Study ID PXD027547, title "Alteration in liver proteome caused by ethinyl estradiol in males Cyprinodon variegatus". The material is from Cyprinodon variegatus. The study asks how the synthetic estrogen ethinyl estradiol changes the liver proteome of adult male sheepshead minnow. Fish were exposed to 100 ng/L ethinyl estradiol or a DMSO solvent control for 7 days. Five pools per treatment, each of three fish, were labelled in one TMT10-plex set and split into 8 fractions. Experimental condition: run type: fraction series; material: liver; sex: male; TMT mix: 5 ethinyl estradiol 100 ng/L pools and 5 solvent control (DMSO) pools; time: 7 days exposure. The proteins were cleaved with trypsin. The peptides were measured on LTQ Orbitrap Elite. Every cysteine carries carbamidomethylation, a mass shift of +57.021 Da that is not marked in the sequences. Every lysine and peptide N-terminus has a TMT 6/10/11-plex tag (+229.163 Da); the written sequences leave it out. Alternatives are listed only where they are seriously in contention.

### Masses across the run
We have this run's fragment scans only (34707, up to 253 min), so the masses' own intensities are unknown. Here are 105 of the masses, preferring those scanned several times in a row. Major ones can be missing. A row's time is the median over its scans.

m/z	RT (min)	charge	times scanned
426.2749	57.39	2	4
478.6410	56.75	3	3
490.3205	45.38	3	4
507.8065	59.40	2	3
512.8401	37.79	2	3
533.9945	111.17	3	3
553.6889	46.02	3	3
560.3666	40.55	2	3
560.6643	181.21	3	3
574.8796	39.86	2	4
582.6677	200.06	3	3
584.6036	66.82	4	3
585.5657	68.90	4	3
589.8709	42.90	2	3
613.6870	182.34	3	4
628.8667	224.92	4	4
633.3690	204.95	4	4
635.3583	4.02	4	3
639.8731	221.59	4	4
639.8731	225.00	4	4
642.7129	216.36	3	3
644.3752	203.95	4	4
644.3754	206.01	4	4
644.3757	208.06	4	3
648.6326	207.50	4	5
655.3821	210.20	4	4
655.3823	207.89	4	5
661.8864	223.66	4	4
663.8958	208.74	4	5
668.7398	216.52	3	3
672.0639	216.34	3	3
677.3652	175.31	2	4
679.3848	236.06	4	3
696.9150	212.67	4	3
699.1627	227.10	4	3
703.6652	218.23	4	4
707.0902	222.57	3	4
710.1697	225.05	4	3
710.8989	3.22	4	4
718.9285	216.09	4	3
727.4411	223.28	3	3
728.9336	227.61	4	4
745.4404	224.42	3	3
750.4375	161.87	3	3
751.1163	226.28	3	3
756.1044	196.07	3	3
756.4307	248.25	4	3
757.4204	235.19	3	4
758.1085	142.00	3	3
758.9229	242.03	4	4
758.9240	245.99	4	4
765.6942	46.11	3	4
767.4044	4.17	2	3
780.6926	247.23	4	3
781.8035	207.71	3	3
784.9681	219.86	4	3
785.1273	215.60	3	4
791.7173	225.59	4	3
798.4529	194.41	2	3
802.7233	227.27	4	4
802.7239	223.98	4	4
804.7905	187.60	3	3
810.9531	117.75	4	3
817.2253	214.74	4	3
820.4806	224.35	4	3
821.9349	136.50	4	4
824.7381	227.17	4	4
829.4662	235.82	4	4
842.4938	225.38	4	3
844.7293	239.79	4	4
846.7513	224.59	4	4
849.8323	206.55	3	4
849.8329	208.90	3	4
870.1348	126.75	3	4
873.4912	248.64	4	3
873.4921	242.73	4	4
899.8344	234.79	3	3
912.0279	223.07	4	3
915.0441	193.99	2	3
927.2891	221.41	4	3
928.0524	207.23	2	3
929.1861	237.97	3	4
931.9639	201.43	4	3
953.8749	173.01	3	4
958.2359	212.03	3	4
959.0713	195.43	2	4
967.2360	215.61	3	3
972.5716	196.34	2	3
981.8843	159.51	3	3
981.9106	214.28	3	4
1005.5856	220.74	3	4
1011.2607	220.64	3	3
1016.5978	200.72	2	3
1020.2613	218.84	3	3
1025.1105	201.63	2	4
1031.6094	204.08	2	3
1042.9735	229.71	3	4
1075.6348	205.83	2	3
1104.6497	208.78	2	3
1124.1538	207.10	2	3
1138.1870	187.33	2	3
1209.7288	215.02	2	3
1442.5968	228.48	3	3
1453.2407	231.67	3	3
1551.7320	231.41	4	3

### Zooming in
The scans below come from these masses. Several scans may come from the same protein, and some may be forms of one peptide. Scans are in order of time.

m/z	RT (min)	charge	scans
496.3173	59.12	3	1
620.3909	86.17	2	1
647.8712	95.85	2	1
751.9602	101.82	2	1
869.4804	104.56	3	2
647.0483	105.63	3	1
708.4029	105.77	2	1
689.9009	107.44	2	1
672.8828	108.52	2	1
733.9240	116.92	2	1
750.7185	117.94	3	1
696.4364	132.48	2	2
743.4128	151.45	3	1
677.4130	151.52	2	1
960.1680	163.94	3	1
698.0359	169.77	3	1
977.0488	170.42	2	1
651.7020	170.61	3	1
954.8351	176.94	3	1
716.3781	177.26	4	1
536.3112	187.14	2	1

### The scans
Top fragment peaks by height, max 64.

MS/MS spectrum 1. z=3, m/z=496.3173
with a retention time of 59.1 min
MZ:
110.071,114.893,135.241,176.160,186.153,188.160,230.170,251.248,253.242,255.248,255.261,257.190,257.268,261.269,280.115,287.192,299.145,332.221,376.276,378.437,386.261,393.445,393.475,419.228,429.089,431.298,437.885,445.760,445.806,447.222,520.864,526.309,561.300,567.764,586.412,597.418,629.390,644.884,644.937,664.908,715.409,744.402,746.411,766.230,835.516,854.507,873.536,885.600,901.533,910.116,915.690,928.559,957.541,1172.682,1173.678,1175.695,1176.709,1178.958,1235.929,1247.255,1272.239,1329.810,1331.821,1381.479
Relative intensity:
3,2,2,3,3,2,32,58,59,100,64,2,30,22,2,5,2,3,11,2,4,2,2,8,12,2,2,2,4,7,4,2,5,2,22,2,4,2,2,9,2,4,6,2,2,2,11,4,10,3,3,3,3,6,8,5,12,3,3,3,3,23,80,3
Hits: {"GCPKPIK": "85%"}
Fragment assignments: whole tag at 230.170 | b1 at 287.192 | y1 at 376.276 | a2 at 419.228 | b2 at 447.222 | y5(2+) at 520.864 | y3 at 586.412 | a4 at 873.536 | b4 at 901.533

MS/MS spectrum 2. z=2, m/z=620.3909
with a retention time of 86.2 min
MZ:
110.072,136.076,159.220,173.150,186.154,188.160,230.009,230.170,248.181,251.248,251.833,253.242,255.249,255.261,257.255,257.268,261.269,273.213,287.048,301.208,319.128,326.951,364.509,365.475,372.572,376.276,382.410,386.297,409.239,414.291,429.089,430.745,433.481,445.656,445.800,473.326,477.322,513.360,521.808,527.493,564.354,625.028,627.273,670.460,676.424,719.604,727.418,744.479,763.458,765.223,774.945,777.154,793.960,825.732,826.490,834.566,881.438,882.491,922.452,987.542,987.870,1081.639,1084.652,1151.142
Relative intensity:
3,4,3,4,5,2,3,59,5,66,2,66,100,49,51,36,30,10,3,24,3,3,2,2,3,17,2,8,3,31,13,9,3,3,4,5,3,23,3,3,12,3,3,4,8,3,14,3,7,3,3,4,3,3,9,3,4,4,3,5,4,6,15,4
Hits: {"ALVYSTK": "99%"}
Fragment assignments: imm(Y) at 136.076 | whole tag at 230.170 | a1 at 273.213 | b1 at 301.208 | y1 at 376.276 | a2 at 386.297 | b2 at 414.291 | y2 at 477.322 | b3 at 513.360 | y3 at 564.354 | b4 at 676.424 | y4 at 727.418 | b5 at 763.458 | y5 at 826.490

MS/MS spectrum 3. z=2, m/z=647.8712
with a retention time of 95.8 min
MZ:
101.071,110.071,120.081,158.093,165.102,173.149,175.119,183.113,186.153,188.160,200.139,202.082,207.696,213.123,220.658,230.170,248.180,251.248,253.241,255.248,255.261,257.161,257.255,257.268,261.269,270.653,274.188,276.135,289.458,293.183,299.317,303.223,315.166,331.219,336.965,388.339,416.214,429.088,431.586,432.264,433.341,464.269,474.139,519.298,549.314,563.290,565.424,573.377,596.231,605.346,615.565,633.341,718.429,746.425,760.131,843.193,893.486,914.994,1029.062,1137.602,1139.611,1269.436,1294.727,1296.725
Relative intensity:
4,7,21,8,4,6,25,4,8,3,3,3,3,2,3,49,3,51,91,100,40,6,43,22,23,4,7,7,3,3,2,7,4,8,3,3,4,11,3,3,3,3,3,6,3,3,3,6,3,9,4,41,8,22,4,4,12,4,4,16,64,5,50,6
Hits: {"TTSNLFQVR": "99%"}
Fragment assignments: imm(Q) at 101.071 | imm(F) at 120.081 | y1-17 at 158.093 | y1 at 175.119 | whole tag at 230.170 | y2-17 at 257.161 | y2 at 274.188 | a1 at 303.223 | b1 at 331.219 | b2 at 432.264 | b3 at 519.298 | y4 at 549.314 | a4 at 605.346 | b4 at 633.341 | a5 at 718.429 | b5 at 746.425 | b6 at 893.486 | precursor at 1294.727

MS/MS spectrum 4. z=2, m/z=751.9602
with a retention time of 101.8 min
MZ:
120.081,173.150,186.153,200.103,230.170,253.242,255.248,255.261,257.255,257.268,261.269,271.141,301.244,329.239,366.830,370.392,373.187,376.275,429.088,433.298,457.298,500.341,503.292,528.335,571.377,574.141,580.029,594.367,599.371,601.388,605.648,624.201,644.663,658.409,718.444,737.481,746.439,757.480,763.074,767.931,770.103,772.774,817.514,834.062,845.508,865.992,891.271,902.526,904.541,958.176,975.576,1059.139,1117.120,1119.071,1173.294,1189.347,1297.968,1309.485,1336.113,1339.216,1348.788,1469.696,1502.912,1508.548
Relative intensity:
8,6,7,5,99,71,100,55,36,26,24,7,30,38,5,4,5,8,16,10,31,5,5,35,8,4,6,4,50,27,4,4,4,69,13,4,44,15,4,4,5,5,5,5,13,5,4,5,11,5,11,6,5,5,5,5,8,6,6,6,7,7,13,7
Hits: {"VQAAFVGPAGK": "99%"}
Fragment assignments: imm(F) at 120.081 | whole tag at 230.170 | internal-QAA at 271.141 | a1 at 301.244 | b1 at 329.239 | y1 at 376.275 | y2 at 433.298 | b2 at 457.298 | a3 at 500.341 | b3 at 528.335 | a4 at 571.377 | b4 at 599.371 | y4 at 601.388 | y5 at 658.409 | a5 at 718.444 | b5 at 746.439 | y6 at 757.480 | a6 at 817.514 | b6 at 845.508 | b7 at 902.526 | y7 at 904.541 | y8 at 975.576 | precursor at 1502.912

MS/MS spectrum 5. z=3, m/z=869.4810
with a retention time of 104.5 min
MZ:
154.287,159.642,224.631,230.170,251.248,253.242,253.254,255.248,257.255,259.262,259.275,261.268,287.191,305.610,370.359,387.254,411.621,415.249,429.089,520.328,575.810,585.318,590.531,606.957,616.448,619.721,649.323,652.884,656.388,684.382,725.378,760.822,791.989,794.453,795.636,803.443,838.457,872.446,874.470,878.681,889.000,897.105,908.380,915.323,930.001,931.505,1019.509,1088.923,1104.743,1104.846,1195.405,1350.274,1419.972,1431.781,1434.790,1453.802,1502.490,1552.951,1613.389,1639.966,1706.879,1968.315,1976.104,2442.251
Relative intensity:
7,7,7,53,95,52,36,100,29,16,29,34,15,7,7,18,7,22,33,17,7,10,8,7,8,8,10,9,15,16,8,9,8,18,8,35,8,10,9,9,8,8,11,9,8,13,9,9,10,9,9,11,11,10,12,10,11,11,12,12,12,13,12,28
Hits: unidentified

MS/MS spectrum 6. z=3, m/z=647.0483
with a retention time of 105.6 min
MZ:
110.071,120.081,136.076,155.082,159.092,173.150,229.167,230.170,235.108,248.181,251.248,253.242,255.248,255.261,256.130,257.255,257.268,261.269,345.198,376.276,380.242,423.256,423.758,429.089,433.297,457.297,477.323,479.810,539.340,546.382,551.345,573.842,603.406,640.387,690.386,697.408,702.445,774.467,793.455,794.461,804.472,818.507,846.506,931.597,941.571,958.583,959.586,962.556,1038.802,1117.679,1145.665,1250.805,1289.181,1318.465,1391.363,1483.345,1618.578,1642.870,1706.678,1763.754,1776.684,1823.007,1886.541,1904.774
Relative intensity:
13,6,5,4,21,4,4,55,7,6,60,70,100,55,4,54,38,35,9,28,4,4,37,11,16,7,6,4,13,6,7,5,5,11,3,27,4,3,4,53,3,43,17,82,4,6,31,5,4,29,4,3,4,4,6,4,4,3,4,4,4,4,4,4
Hits: {"DKGSLWPGTYK": "99%"}
Fragment assignments: imm(Y) at 136.076 | imm(W) at 159.092 | whole tag at 230.170 | internal-PGT at 256.130 | b1 at 345.198 | y1 at 376.276 | b3(2+) at 380.242 | b4(2+) at 423.758 | y2 at 539.340 | y3 at 640.387 | y4 at 697.408 | y5 at 794.461 | a4 at 818.507 | b4 at 846.506 | a5 at 931.597 | b5 at 959.586 | a6 at 1117.679 | b6 at 1145.665

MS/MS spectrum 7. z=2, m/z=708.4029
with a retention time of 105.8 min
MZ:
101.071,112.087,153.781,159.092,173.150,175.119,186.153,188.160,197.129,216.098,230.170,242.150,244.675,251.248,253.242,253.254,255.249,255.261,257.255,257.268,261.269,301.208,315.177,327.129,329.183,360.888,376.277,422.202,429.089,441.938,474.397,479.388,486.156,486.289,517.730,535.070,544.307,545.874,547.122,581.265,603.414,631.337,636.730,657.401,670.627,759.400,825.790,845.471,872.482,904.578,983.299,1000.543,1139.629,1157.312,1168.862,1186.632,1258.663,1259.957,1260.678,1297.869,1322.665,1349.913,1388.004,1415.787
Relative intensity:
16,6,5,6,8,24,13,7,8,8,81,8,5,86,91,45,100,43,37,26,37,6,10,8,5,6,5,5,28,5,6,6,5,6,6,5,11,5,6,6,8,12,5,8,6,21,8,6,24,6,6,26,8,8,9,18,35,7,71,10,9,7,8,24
Hits: {"WQSQLQQLR": "90%"}
Fragment assignments: imm(Q) at 101.071 | imm(R-17) at 112.087 | imm(W) at 159.092 | y1 at 175.119 | whole tag at 230.170 | b2 at 544.307 | b3 at 631.337 | y5 at 657.401 | b4 at 759.400 | b5 at 872.482 | b6 at 1000.543 | precursor at 1415.787

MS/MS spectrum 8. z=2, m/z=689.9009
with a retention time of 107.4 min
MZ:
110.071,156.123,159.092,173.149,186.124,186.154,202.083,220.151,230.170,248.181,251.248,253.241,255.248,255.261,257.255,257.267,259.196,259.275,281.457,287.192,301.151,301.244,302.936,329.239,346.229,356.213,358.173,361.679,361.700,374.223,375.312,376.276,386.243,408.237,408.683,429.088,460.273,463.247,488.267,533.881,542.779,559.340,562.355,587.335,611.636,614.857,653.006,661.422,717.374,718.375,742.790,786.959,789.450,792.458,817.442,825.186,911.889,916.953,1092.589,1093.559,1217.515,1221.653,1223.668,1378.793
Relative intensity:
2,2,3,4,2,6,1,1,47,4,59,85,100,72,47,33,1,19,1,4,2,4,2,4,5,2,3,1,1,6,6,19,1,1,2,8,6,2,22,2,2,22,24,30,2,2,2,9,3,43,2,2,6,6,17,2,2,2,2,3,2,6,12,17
Hits: {"GSNVMVWK": "99%"}
Fragment assignments: imm(W) at 159.092 | whole tag at 230.170 | a1 at 259.196 | b1 at 287.192 | internal-SNV at 301.151 | a2 at 346.229 | b2-18 at 356.213 | b2 at 374.223 | y1 at 376.276 | a3 at 460.273 | b3 at 488.267 | a4 at 559.340 | y2 at 562.355 | b4 at 587.335 | y3 at 661.422 | b5 at 718.375 | a6 at 789.450 | y4 at 792.458 | b6 at 817.442 | precursor at 1378.793

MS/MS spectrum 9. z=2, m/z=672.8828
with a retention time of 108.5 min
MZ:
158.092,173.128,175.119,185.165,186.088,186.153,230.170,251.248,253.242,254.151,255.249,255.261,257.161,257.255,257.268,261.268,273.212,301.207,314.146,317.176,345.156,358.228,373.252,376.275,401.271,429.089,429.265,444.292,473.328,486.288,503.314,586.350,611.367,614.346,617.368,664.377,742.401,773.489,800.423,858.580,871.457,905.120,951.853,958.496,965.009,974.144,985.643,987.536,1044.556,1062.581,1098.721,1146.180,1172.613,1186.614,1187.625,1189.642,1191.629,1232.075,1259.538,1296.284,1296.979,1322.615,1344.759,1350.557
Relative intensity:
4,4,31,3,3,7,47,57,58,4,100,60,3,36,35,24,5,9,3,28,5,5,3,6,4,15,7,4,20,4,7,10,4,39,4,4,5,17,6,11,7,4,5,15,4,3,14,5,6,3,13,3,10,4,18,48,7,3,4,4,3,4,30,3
Hits: {"AGAGQWASLVR": "99%"}
Fragment assignments: y1-17 at 158.092 | y1 at 175.119 | whole tag at 230.170 | y2-17 at 257.161 | a1 at 273.212 | b1 at 301.207 | b2 at 358.228 | a3 at 401.271 | b3 at 429.265 | b4 at 486.288 | a5 at 586.350 | b5 at 614.346 | b6 at 800.423 | b7 at 871.457 | b8 at 958.496 | y9 at 987.536 | y10 at 1044.556 | precursor at 1344.759

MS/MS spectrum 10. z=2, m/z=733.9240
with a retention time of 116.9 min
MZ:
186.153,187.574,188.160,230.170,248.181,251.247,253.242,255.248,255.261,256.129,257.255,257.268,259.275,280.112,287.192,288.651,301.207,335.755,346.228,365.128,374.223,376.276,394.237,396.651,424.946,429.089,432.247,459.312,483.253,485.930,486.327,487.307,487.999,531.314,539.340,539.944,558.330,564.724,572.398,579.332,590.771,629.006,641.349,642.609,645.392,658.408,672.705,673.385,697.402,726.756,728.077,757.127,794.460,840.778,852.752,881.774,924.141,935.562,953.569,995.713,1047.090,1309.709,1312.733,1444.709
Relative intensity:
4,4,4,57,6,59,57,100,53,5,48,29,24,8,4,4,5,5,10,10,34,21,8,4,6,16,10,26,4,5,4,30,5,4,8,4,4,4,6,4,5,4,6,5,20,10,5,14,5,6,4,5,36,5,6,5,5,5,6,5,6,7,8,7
Compared with scan 6, this peptide measures about 472.29 Da lighter. Shared peaks include scan 6's y1, y2, y4 and y5. Moved by the same mass: that scan's b4 to 374.223 (b2 here), b5 to 487.307 (b3 here), b6 to 673.385 (b4 here).
Hits: {"GSLWPGTYK": "99%"}
Fragment assignments: whole tag at 230.170 | internal-PGT at 256.129 | b1 at 287.192 | a2 at 346.228 | b2 at 374.223 | y1 at 376.276 | a3 at 459.312 | b3 at 487.307 | y2 at 539.340 | a4 at 645.392 | b4 at 673.385 | y4 at 697.402 | y5 at 794.460

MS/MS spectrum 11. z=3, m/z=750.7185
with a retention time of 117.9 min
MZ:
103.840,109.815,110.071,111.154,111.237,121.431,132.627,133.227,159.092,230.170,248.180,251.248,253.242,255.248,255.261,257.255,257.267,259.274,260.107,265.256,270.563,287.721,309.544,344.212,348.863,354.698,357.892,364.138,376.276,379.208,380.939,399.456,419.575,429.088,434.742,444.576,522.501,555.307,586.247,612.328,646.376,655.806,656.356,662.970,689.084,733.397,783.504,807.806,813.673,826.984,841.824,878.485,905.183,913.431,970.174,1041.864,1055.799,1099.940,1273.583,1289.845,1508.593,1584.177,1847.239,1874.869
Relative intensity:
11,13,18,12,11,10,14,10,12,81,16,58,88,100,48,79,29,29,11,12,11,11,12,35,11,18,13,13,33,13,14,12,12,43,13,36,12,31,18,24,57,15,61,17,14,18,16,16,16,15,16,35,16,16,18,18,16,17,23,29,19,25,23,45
Hits: {"NPNTPCISCVTSQWK": "99%"}
Fragment assignments: imm(W) at 159.092 | whole tag at 230.170 | b1 at 344.212 | y1 at 376.276 | b3 at 555.307 | b4 at 656.356 | y5 at 878.485 | b6 at 913.431 | b9 at 1273.583 | b14 at 1874.869

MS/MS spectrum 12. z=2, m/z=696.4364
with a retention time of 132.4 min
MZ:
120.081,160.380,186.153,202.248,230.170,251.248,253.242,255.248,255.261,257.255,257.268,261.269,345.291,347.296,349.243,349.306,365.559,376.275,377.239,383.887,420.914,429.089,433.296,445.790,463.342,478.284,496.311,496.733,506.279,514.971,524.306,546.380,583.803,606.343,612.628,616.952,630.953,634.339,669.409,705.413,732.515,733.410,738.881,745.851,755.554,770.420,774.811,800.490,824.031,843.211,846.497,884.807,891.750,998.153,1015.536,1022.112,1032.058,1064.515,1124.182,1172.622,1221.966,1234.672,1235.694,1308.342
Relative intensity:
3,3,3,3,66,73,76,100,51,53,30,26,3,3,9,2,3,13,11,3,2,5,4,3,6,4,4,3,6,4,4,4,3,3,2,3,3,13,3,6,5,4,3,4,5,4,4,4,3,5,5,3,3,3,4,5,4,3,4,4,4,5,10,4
Hits: {"FEQVILGK": "90%"}
Fragment assignments: imm(F) at 120.081 | whole tag at 230.170 | a1 at 349.243 | y1 at 376.275 | b1 at 377.239 | y2 at 433.296 | a2 at 478.284 | b2 at 506.279 | y3 at 546.380 | a3 at 606.343 | b3 at 634.339 | a4 at 705.413 | b4 at 733.410 | b5 at 846.497

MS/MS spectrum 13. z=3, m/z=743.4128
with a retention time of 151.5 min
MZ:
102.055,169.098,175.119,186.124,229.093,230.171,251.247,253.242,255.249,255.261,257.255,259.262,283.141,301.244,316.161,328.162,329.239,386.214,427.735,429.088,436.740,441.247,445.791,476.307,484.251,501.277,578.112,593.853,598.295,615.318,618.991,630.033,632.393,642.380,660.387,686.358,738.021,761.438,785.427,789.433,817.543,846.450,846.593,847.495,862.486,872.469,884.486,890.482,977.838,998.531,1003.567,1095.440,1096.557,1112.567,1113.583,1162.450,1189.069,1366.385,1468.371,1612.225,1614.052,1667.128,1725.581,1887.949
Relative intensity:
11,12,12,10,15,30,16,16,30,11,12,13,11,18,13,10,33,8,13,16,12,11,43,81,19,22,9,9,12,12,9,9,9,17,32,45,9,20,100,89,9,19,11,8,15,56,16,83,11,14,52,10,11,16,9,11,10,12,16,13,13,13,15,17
Hits: {"VFPSETLINNVVANPATGR": "99%"}
Fragment assignments: imm(E) at 102.055 | internal-PA at 169.098 | y1 at 175.119 | internal-NN at 229.093 | whole tag at 230.171 | internal-ANP at 283.141 | a1 at 301.244 | y3-17 at 316.161 | internal-NNV at 328.162 | b1 at 329.239 | y4-18 at 386.214 | internal-INNV at 441.247 | b2 at 476.307 | y5-17 at 484.251 | y5 at 501.277 | y6-17 at 598.295 | y6 at 615.318 | a4 at 632.393 | b4-18 at 642.380 | b4 at 660.387 | y7 at 686.358 | a5 at 761.438 | y8 at 785.427 | b5 at 789.433 | a6 at 862.486 | b6-18 at 872.469 | y9 at 884.486 | b6 at 890.482 | y10 at 998.531 | b7 at 1003.567 | y11 at 1112.567

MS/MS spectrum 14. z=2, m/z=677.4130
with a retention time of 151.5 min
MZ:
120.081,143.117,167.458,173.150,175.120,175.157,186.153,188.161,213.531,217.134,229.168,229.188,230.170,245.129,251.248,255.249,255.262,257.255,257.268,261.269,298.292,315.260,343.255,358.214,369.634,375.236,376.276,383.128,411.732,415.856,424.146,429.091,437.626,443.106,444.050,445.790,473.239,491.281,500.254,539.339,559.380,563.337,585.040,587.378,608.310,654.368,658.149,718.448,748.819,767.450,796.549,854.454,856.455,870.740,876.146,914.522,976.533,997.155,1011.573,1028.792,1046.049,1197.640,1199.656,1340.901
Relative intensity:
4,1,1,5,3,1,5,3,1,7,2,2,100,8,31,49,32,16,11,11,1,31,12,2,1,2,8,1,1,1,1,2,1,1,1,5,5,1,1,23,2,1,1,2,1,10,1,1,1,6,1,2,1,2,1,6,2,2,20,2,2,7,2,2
Hits: {"IPFLDYK": "99%"}
Fragment assignments: imm(F) at 120.081 | whole tag at 230.170 | a1 at 315.260 | b1 at 343.255 | internal-PFL at 358.214 | y1 at 376.276 | internal-PFLD at 473.239 | y2 at 539.339 | a3 at 559.380 | b3 at 587.378 | y3 at 654.368 | y4 at 767.450 | y5 at 914.522 | y6 at 1011.573

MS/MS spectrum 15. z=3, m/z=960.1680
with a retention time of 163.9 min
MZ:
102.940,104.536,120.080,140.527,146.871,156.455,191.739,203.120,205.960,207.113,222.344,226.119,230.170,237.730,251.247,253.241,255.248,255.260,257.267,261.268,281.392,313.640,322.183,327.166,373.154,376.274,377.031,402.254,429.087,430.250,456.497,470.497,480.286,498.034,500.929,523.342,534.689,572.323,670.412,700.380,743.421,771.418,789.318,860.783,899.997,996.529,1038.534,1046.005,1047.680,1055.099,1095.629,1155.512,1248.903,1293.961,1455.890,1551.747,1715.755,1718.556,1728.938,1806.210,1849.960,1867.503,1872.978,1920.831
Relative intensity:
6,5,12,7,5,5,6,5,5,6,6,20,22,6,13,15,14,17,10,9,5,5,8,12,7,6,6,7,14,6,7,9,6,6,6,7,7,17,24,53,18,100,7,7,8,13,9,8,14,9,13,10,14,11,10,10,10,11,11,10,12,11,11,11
Hits: {"AEAAAGAPQM(ox)SFTFASPTQVFFK": "90%"}
Fragment assignments: imm(F) at 120.080 | internal-GAP at 226.119 | whole tag at 230.170 | internal-PTQ at 327.166 | internal-PQM(ox) at 373.154 | y1 at 376.274 | a2 at 402.254 | b2 at 430.250 | y2 at 523.342 | b4 at 572.323 | y3 at 670.412 | b6 at 700.380 | a7 at 743.421 | b7 at 771.418 | b9 at 996.529 | y7 at 1095.629

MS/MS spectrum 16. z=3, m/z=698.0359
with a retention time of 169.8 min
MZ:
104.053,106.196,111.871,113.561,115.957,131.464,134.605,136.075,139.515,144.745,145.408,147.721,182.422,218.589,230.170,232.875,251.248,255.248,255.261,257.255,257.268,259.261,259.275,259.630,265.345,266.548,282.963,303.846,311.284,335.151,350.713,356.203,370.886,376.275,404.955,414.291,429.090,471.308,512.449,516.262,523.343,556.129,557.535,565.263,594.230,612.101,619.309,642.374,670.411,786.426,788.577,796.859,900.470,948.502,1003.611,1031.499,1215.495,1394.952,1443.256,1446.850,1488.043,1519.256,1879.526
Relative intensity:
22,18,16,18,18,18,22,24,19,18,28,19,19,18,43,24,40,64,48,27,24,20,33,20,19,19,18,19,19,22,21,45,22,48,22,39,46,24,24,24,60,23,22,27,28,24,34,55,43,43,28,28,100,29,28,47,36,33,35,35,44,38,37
Hits: {"ALGGNSGNMIYDFFK": "99%"}
Fragment assignments: imm(M) at 104.053 | imm(Y) at 136.075 | whole tag at 230.170 | y1 at 376.275 | b2 at 414.291 | b3 at 471.308 | y2 at 523.343 | b5 at 642.374 | y3 at 670.411 | b7 at 786.426 | b8 at 900.470 | y5 at 948.502 | b9 at 1031.499

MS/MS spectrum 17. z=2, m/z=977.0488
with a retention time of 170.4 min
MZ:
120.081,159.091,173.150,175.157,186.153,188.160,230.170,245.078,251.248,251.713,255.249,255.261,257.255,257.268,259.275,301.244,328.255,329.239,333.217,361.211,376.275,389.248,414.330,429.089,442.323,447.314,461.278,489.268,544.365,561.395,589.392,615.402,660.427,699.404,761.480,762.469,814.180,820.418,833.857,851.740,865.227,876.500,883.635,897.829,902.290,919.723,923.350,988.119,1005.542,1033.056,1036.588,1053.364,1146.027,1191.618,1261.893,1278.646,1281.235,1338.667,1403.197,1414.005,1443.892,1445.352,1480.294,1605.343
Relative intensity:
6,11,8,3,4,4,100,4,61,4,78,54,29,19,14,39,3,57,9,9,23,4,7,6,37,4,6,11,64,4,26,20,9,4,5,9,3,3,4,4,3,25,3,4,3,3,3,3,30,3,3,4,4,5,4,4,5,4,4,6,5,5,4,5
Hits: {"VIFATDEWFAPAK": "99%"}
Fragment assignments: imm(F) at 120.081 | imm(W) at 159.091 | whole tag at 230.170 | internal-DE at 245.078 | a1 at 301.244 | b1 at 329.239 | y1 at 376.275 | a2 at 414.330 | b2 at 442.323 | y2 at 447.314 | y3 at 544.365 | a3 at 561.395 | b3 at 589.392 | y4 at 615.402 | b4 at 660.427 | b5 at 761.480 | y5 at 762.469 | b6 at 876.500 | b7 at 1005.542 | b8 at 1191.618

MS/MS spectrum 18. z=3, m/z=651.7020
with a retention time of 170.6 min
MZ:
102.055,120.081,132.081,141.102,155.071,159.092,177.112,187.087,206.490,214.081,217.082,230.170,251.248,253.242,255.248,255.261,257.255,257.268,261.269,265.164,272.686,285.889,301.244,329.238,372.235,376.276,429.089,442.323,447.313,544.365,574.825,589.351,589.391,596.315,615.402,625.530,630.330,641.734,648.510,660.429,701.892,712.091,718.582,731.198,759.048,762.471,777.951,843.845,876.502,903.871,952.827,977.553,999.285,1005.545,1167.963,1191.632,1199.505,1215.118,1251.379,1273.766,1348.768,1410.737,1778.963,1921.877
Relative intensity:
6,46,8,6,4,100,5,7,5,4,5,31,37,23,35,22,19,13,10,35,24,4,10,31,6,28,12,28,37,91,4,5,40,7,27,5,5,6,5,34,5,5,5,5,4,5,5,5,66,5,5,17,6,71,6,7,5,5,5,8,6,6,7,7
The same neutral mass as scan 17, at another charge and at about the same time. Recurring here: that scan's b6, b7, b8, y1, y2, y3, y4 and y5.
Hits: {"VIFATDEWFAPAK": "99%"}
Fragment assignments: imm(E) at 102.055 | imm(F) at 120.081 | imm(W) at 159.092 | internal-TD at 217.082 | whole tag at 230.170 | y3(2+) at 272.686 | a1 at 301.244 | b1 at 329.238 | y1 at 376.276 | b2 at 442.323 | y2 at 447.313 | y3 at 544.365 | b3 at 589.391 | y4 at 615.402 | b4 at 660.429 | y5 at 762.471 | b6 at 876.502 | a7 at 977.553 | b7 at 1005.545 | b8 at 1191.632

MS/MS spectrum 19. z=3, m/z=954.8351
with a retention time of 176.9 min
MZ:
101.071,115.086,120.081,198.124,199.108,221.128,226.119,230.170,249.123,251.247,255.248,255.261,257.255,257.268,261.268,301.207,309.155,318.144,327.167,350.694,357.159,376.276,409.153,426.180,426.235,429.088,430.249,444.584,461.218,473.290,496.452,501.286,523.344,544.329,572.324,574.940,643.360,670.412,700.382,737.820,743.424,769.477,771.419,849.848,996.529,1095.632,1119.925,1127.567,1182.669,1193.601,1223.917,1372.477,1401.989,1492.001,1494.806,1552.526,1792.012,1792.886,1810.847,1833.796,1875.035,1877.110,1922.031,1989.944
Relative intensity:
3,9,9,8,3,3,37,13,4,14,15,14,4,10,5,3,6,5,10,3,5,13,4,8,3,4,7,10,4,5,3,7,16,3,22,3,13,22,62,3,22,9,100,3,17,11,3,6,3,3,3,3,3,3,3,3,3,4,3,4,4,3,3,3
Relative to scan 15, the neutral mass is about 16.00 Da lighter. Shared peaks include scan 15's b4, b6, b7, b9, y1, y2, y3 and y7.
Hits: {"AEAAAGAPQMSFTFASPTQVFFK": "99%"}
Fragment assignments: imm(Q) at 101.071 | imm(F) at 120.081 | internal-PQ-28 at 198.124 | internal-PT at 199.108 | internal-FT-28 at 221.128 | internal-PQ at 226.119 | whole tag at 230.170 | internal-FT at 249.123 | b1 at 301.207 | internal-PTQ-18 at 309.155 | internal-PTQ at 327.167 | internal-PQM at 357.159 | y1 at 376.276 | internal-PTQV at 426.235 | b2 at 430.249 | a3 at 473.290 | b3 at 501.286 | y2 at 523.344 | a4 at 544.329 | b4 at 572.324 | b5 at 643.360 | y3 at 670.412 | b6 at 700.382 | a7 at 743.424 | y4 at 769.477 | b7 at 771.419 | b9 at 996.529 | y7 at 1095.632 | b10 at 1127.567 | y8 at 1182.669

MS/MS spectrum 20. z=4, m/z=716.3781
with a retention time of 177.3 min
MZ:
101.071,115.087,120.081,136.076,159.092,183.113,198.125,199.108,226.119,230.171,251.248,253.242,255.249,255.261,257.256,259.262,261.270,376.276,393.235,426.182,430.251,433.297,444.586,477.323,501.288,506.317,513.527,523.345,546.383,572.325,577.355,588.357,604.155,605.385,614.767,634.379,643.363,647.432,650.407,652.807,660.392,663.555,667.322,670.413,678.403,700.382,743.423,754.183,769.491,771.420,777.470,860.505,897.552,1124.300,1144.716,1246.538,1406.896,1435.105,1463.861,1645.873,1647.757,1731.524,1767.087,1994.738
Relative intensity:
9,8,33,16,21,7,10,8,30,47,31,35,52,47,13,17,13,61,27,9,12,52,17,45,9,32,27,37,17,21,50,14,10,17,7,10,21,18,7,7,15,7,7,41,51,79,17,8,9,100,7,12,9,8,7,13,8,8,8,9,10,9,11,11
Same neutral mass as scan 19, at another charge and at about the same time. Shared peaks include that scan's b3, b4, b5, b6, b7, y1, y2 and y3.
Hits: {"AEAAAGAPQMSFTFASPTQVFFK": "99%"}
Fragment assignments: imm(Q) at 101.071 | imm(F) at 120.081 | internal-GAP at 226.119 | whole tag at 230.171 | y1 at 376.276 | b2 at 430.251 | b3 at 501.288 | y2-17 at 506.317 | y2 at 523.345 | b4 at 572.325 | b5 at 643.363 | y3 at 670.413 | b6 at 700.382 | a7 at 743.423 | b7 at 771.420

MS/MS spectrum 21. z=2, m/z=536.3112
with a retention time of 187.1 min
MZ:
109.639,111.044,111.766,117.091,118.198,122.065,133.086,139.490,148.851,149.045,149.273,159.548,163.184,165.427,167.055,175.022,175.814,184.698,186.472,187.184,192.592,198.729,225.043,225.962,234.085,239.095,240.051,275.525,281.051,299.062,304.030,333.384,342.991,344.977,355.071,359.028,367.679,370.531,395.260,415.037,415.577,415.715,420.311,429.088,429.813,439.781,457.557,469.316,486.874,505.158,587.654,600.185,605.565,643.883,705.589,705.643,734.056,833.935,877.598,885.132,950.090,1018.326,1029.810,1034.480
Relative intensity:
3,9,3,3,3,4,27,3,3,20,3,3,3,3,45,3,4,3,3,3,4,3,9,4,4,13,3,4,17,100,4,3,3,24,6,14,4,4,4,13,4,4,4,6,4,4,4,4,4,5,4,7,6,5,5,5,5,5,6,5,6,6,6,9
Hits: not identified

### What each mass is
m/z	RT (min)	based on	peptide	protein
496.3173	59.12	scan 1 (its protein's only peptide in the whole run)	GCPKPIK	Probable ATP-dependent RNA helicase DDX46 (A0A3Q2DJ62) (rests on one peptide)
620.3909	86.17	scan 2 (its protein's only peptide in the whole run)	ALVYSTK	Large ribosomal subunit protein bL20m (A0A3Q2EKQ5) (rests on one peptide)
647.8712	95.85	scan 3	TTSNLFQVR	Villin-like (A0A3Q2DU36)
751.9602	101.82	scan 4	VQAAFVGPAGK	Plexin b2a, tandem duplicate 1 (A0A3Q2FL82)
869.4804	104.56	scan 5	no label	-
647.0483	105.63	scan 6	DKGSLWPGTYK	DSG2
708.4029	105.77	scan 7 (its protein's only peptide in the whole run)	WQSQLQQLR	Ubiquitin-like protein 7 (A0A3Q2GDT5) (rests on one peptide)
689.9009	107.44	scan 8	GSNVMVWK	Villin-like (A0A3Q2DU36)
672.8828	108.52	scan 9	AGAGQWASLVR	Splicing factor 3B subunit 3 (A0A3Q2E046)
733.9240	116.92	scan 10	GSLWPGTYK	DSG2
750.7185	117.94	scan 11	NPNTPCISCVTSQWK	Plexin b2a, tandem duplicate 1 (A0A3Q2FL82)
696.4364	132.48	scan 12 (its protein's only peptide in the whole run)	FEQVILGK	Uridine phosphorylase (A0A3Q2CTQ7) (rests on one peptide)
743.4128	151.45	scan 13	VFPSETLINNVVANPATGR	Plexin b2a, tandem duplicate 1 (A0A3Q2FL82)
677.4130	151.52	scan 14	IPFLDYK	Plexin b2a, tandem duplicate 1 (A0A3Q2FL82)
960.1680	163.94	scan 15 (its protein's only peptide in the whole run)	AEAAAGAPQM(ox)SFTFASPTQVFFK	ATP synthase F(1) complex subunit delta, mitochondrial (A0A3Q2E3D0) (rests on one peptide)
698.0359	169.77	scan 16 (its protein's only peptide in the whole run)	ALGGNSGNMIYDFFK	Delta(14)-sterol reductase LBR (A0A3Q2C6E0) (rests on one peptide)
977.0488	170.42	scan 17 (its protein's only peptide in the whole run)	VIFATDEWFAPAK	Allantoate amidinohydrolase (A0A3Q2G6C7) (rests on one peptide)
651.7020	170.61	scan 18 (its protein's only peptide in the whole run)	VIFATDEWFAPAK	Allantoate amidinohydrolase (A0A3Q2G6C7) (rests on one peptide)
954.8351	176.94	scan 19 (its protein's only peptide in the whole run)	AEAAAGAPQMSFTFASPTQVFFK	ATP synthase F(1) complex subunit delta, mitochondrial (A0A3Q2E3D0) (rests on one peptide)
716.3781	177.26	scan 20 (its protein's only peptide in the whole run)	AEAAAGAPQMSFTFASPTQVFFK	ATP synthase F(1) complex subunit delta, mitochondrial (A0A3Q2E3D0) (rests on one peptide)
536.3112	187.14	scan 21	no label	-

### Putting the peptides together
- Scans 3 and 8: 2 peptides of Villin-like (A0A3Q2DU36). These scans cover residues 293-300 and 514-522 of its 851 residues.
- Scans 4, 11, 13 and 14: 4 peptides of Plexin b2a, tandem duplicate 1 (A0A3Q2FL82). These scans cover residues 26-44, 280-290, 557-571 and 1209-1215 of its 1750 residues.
- Scans 6 and 10: 2 peptides of Desmoglein-2-like (DSG2, A0A3Q2EIL3). These scans cover residues 541-551 of its 1093 residues.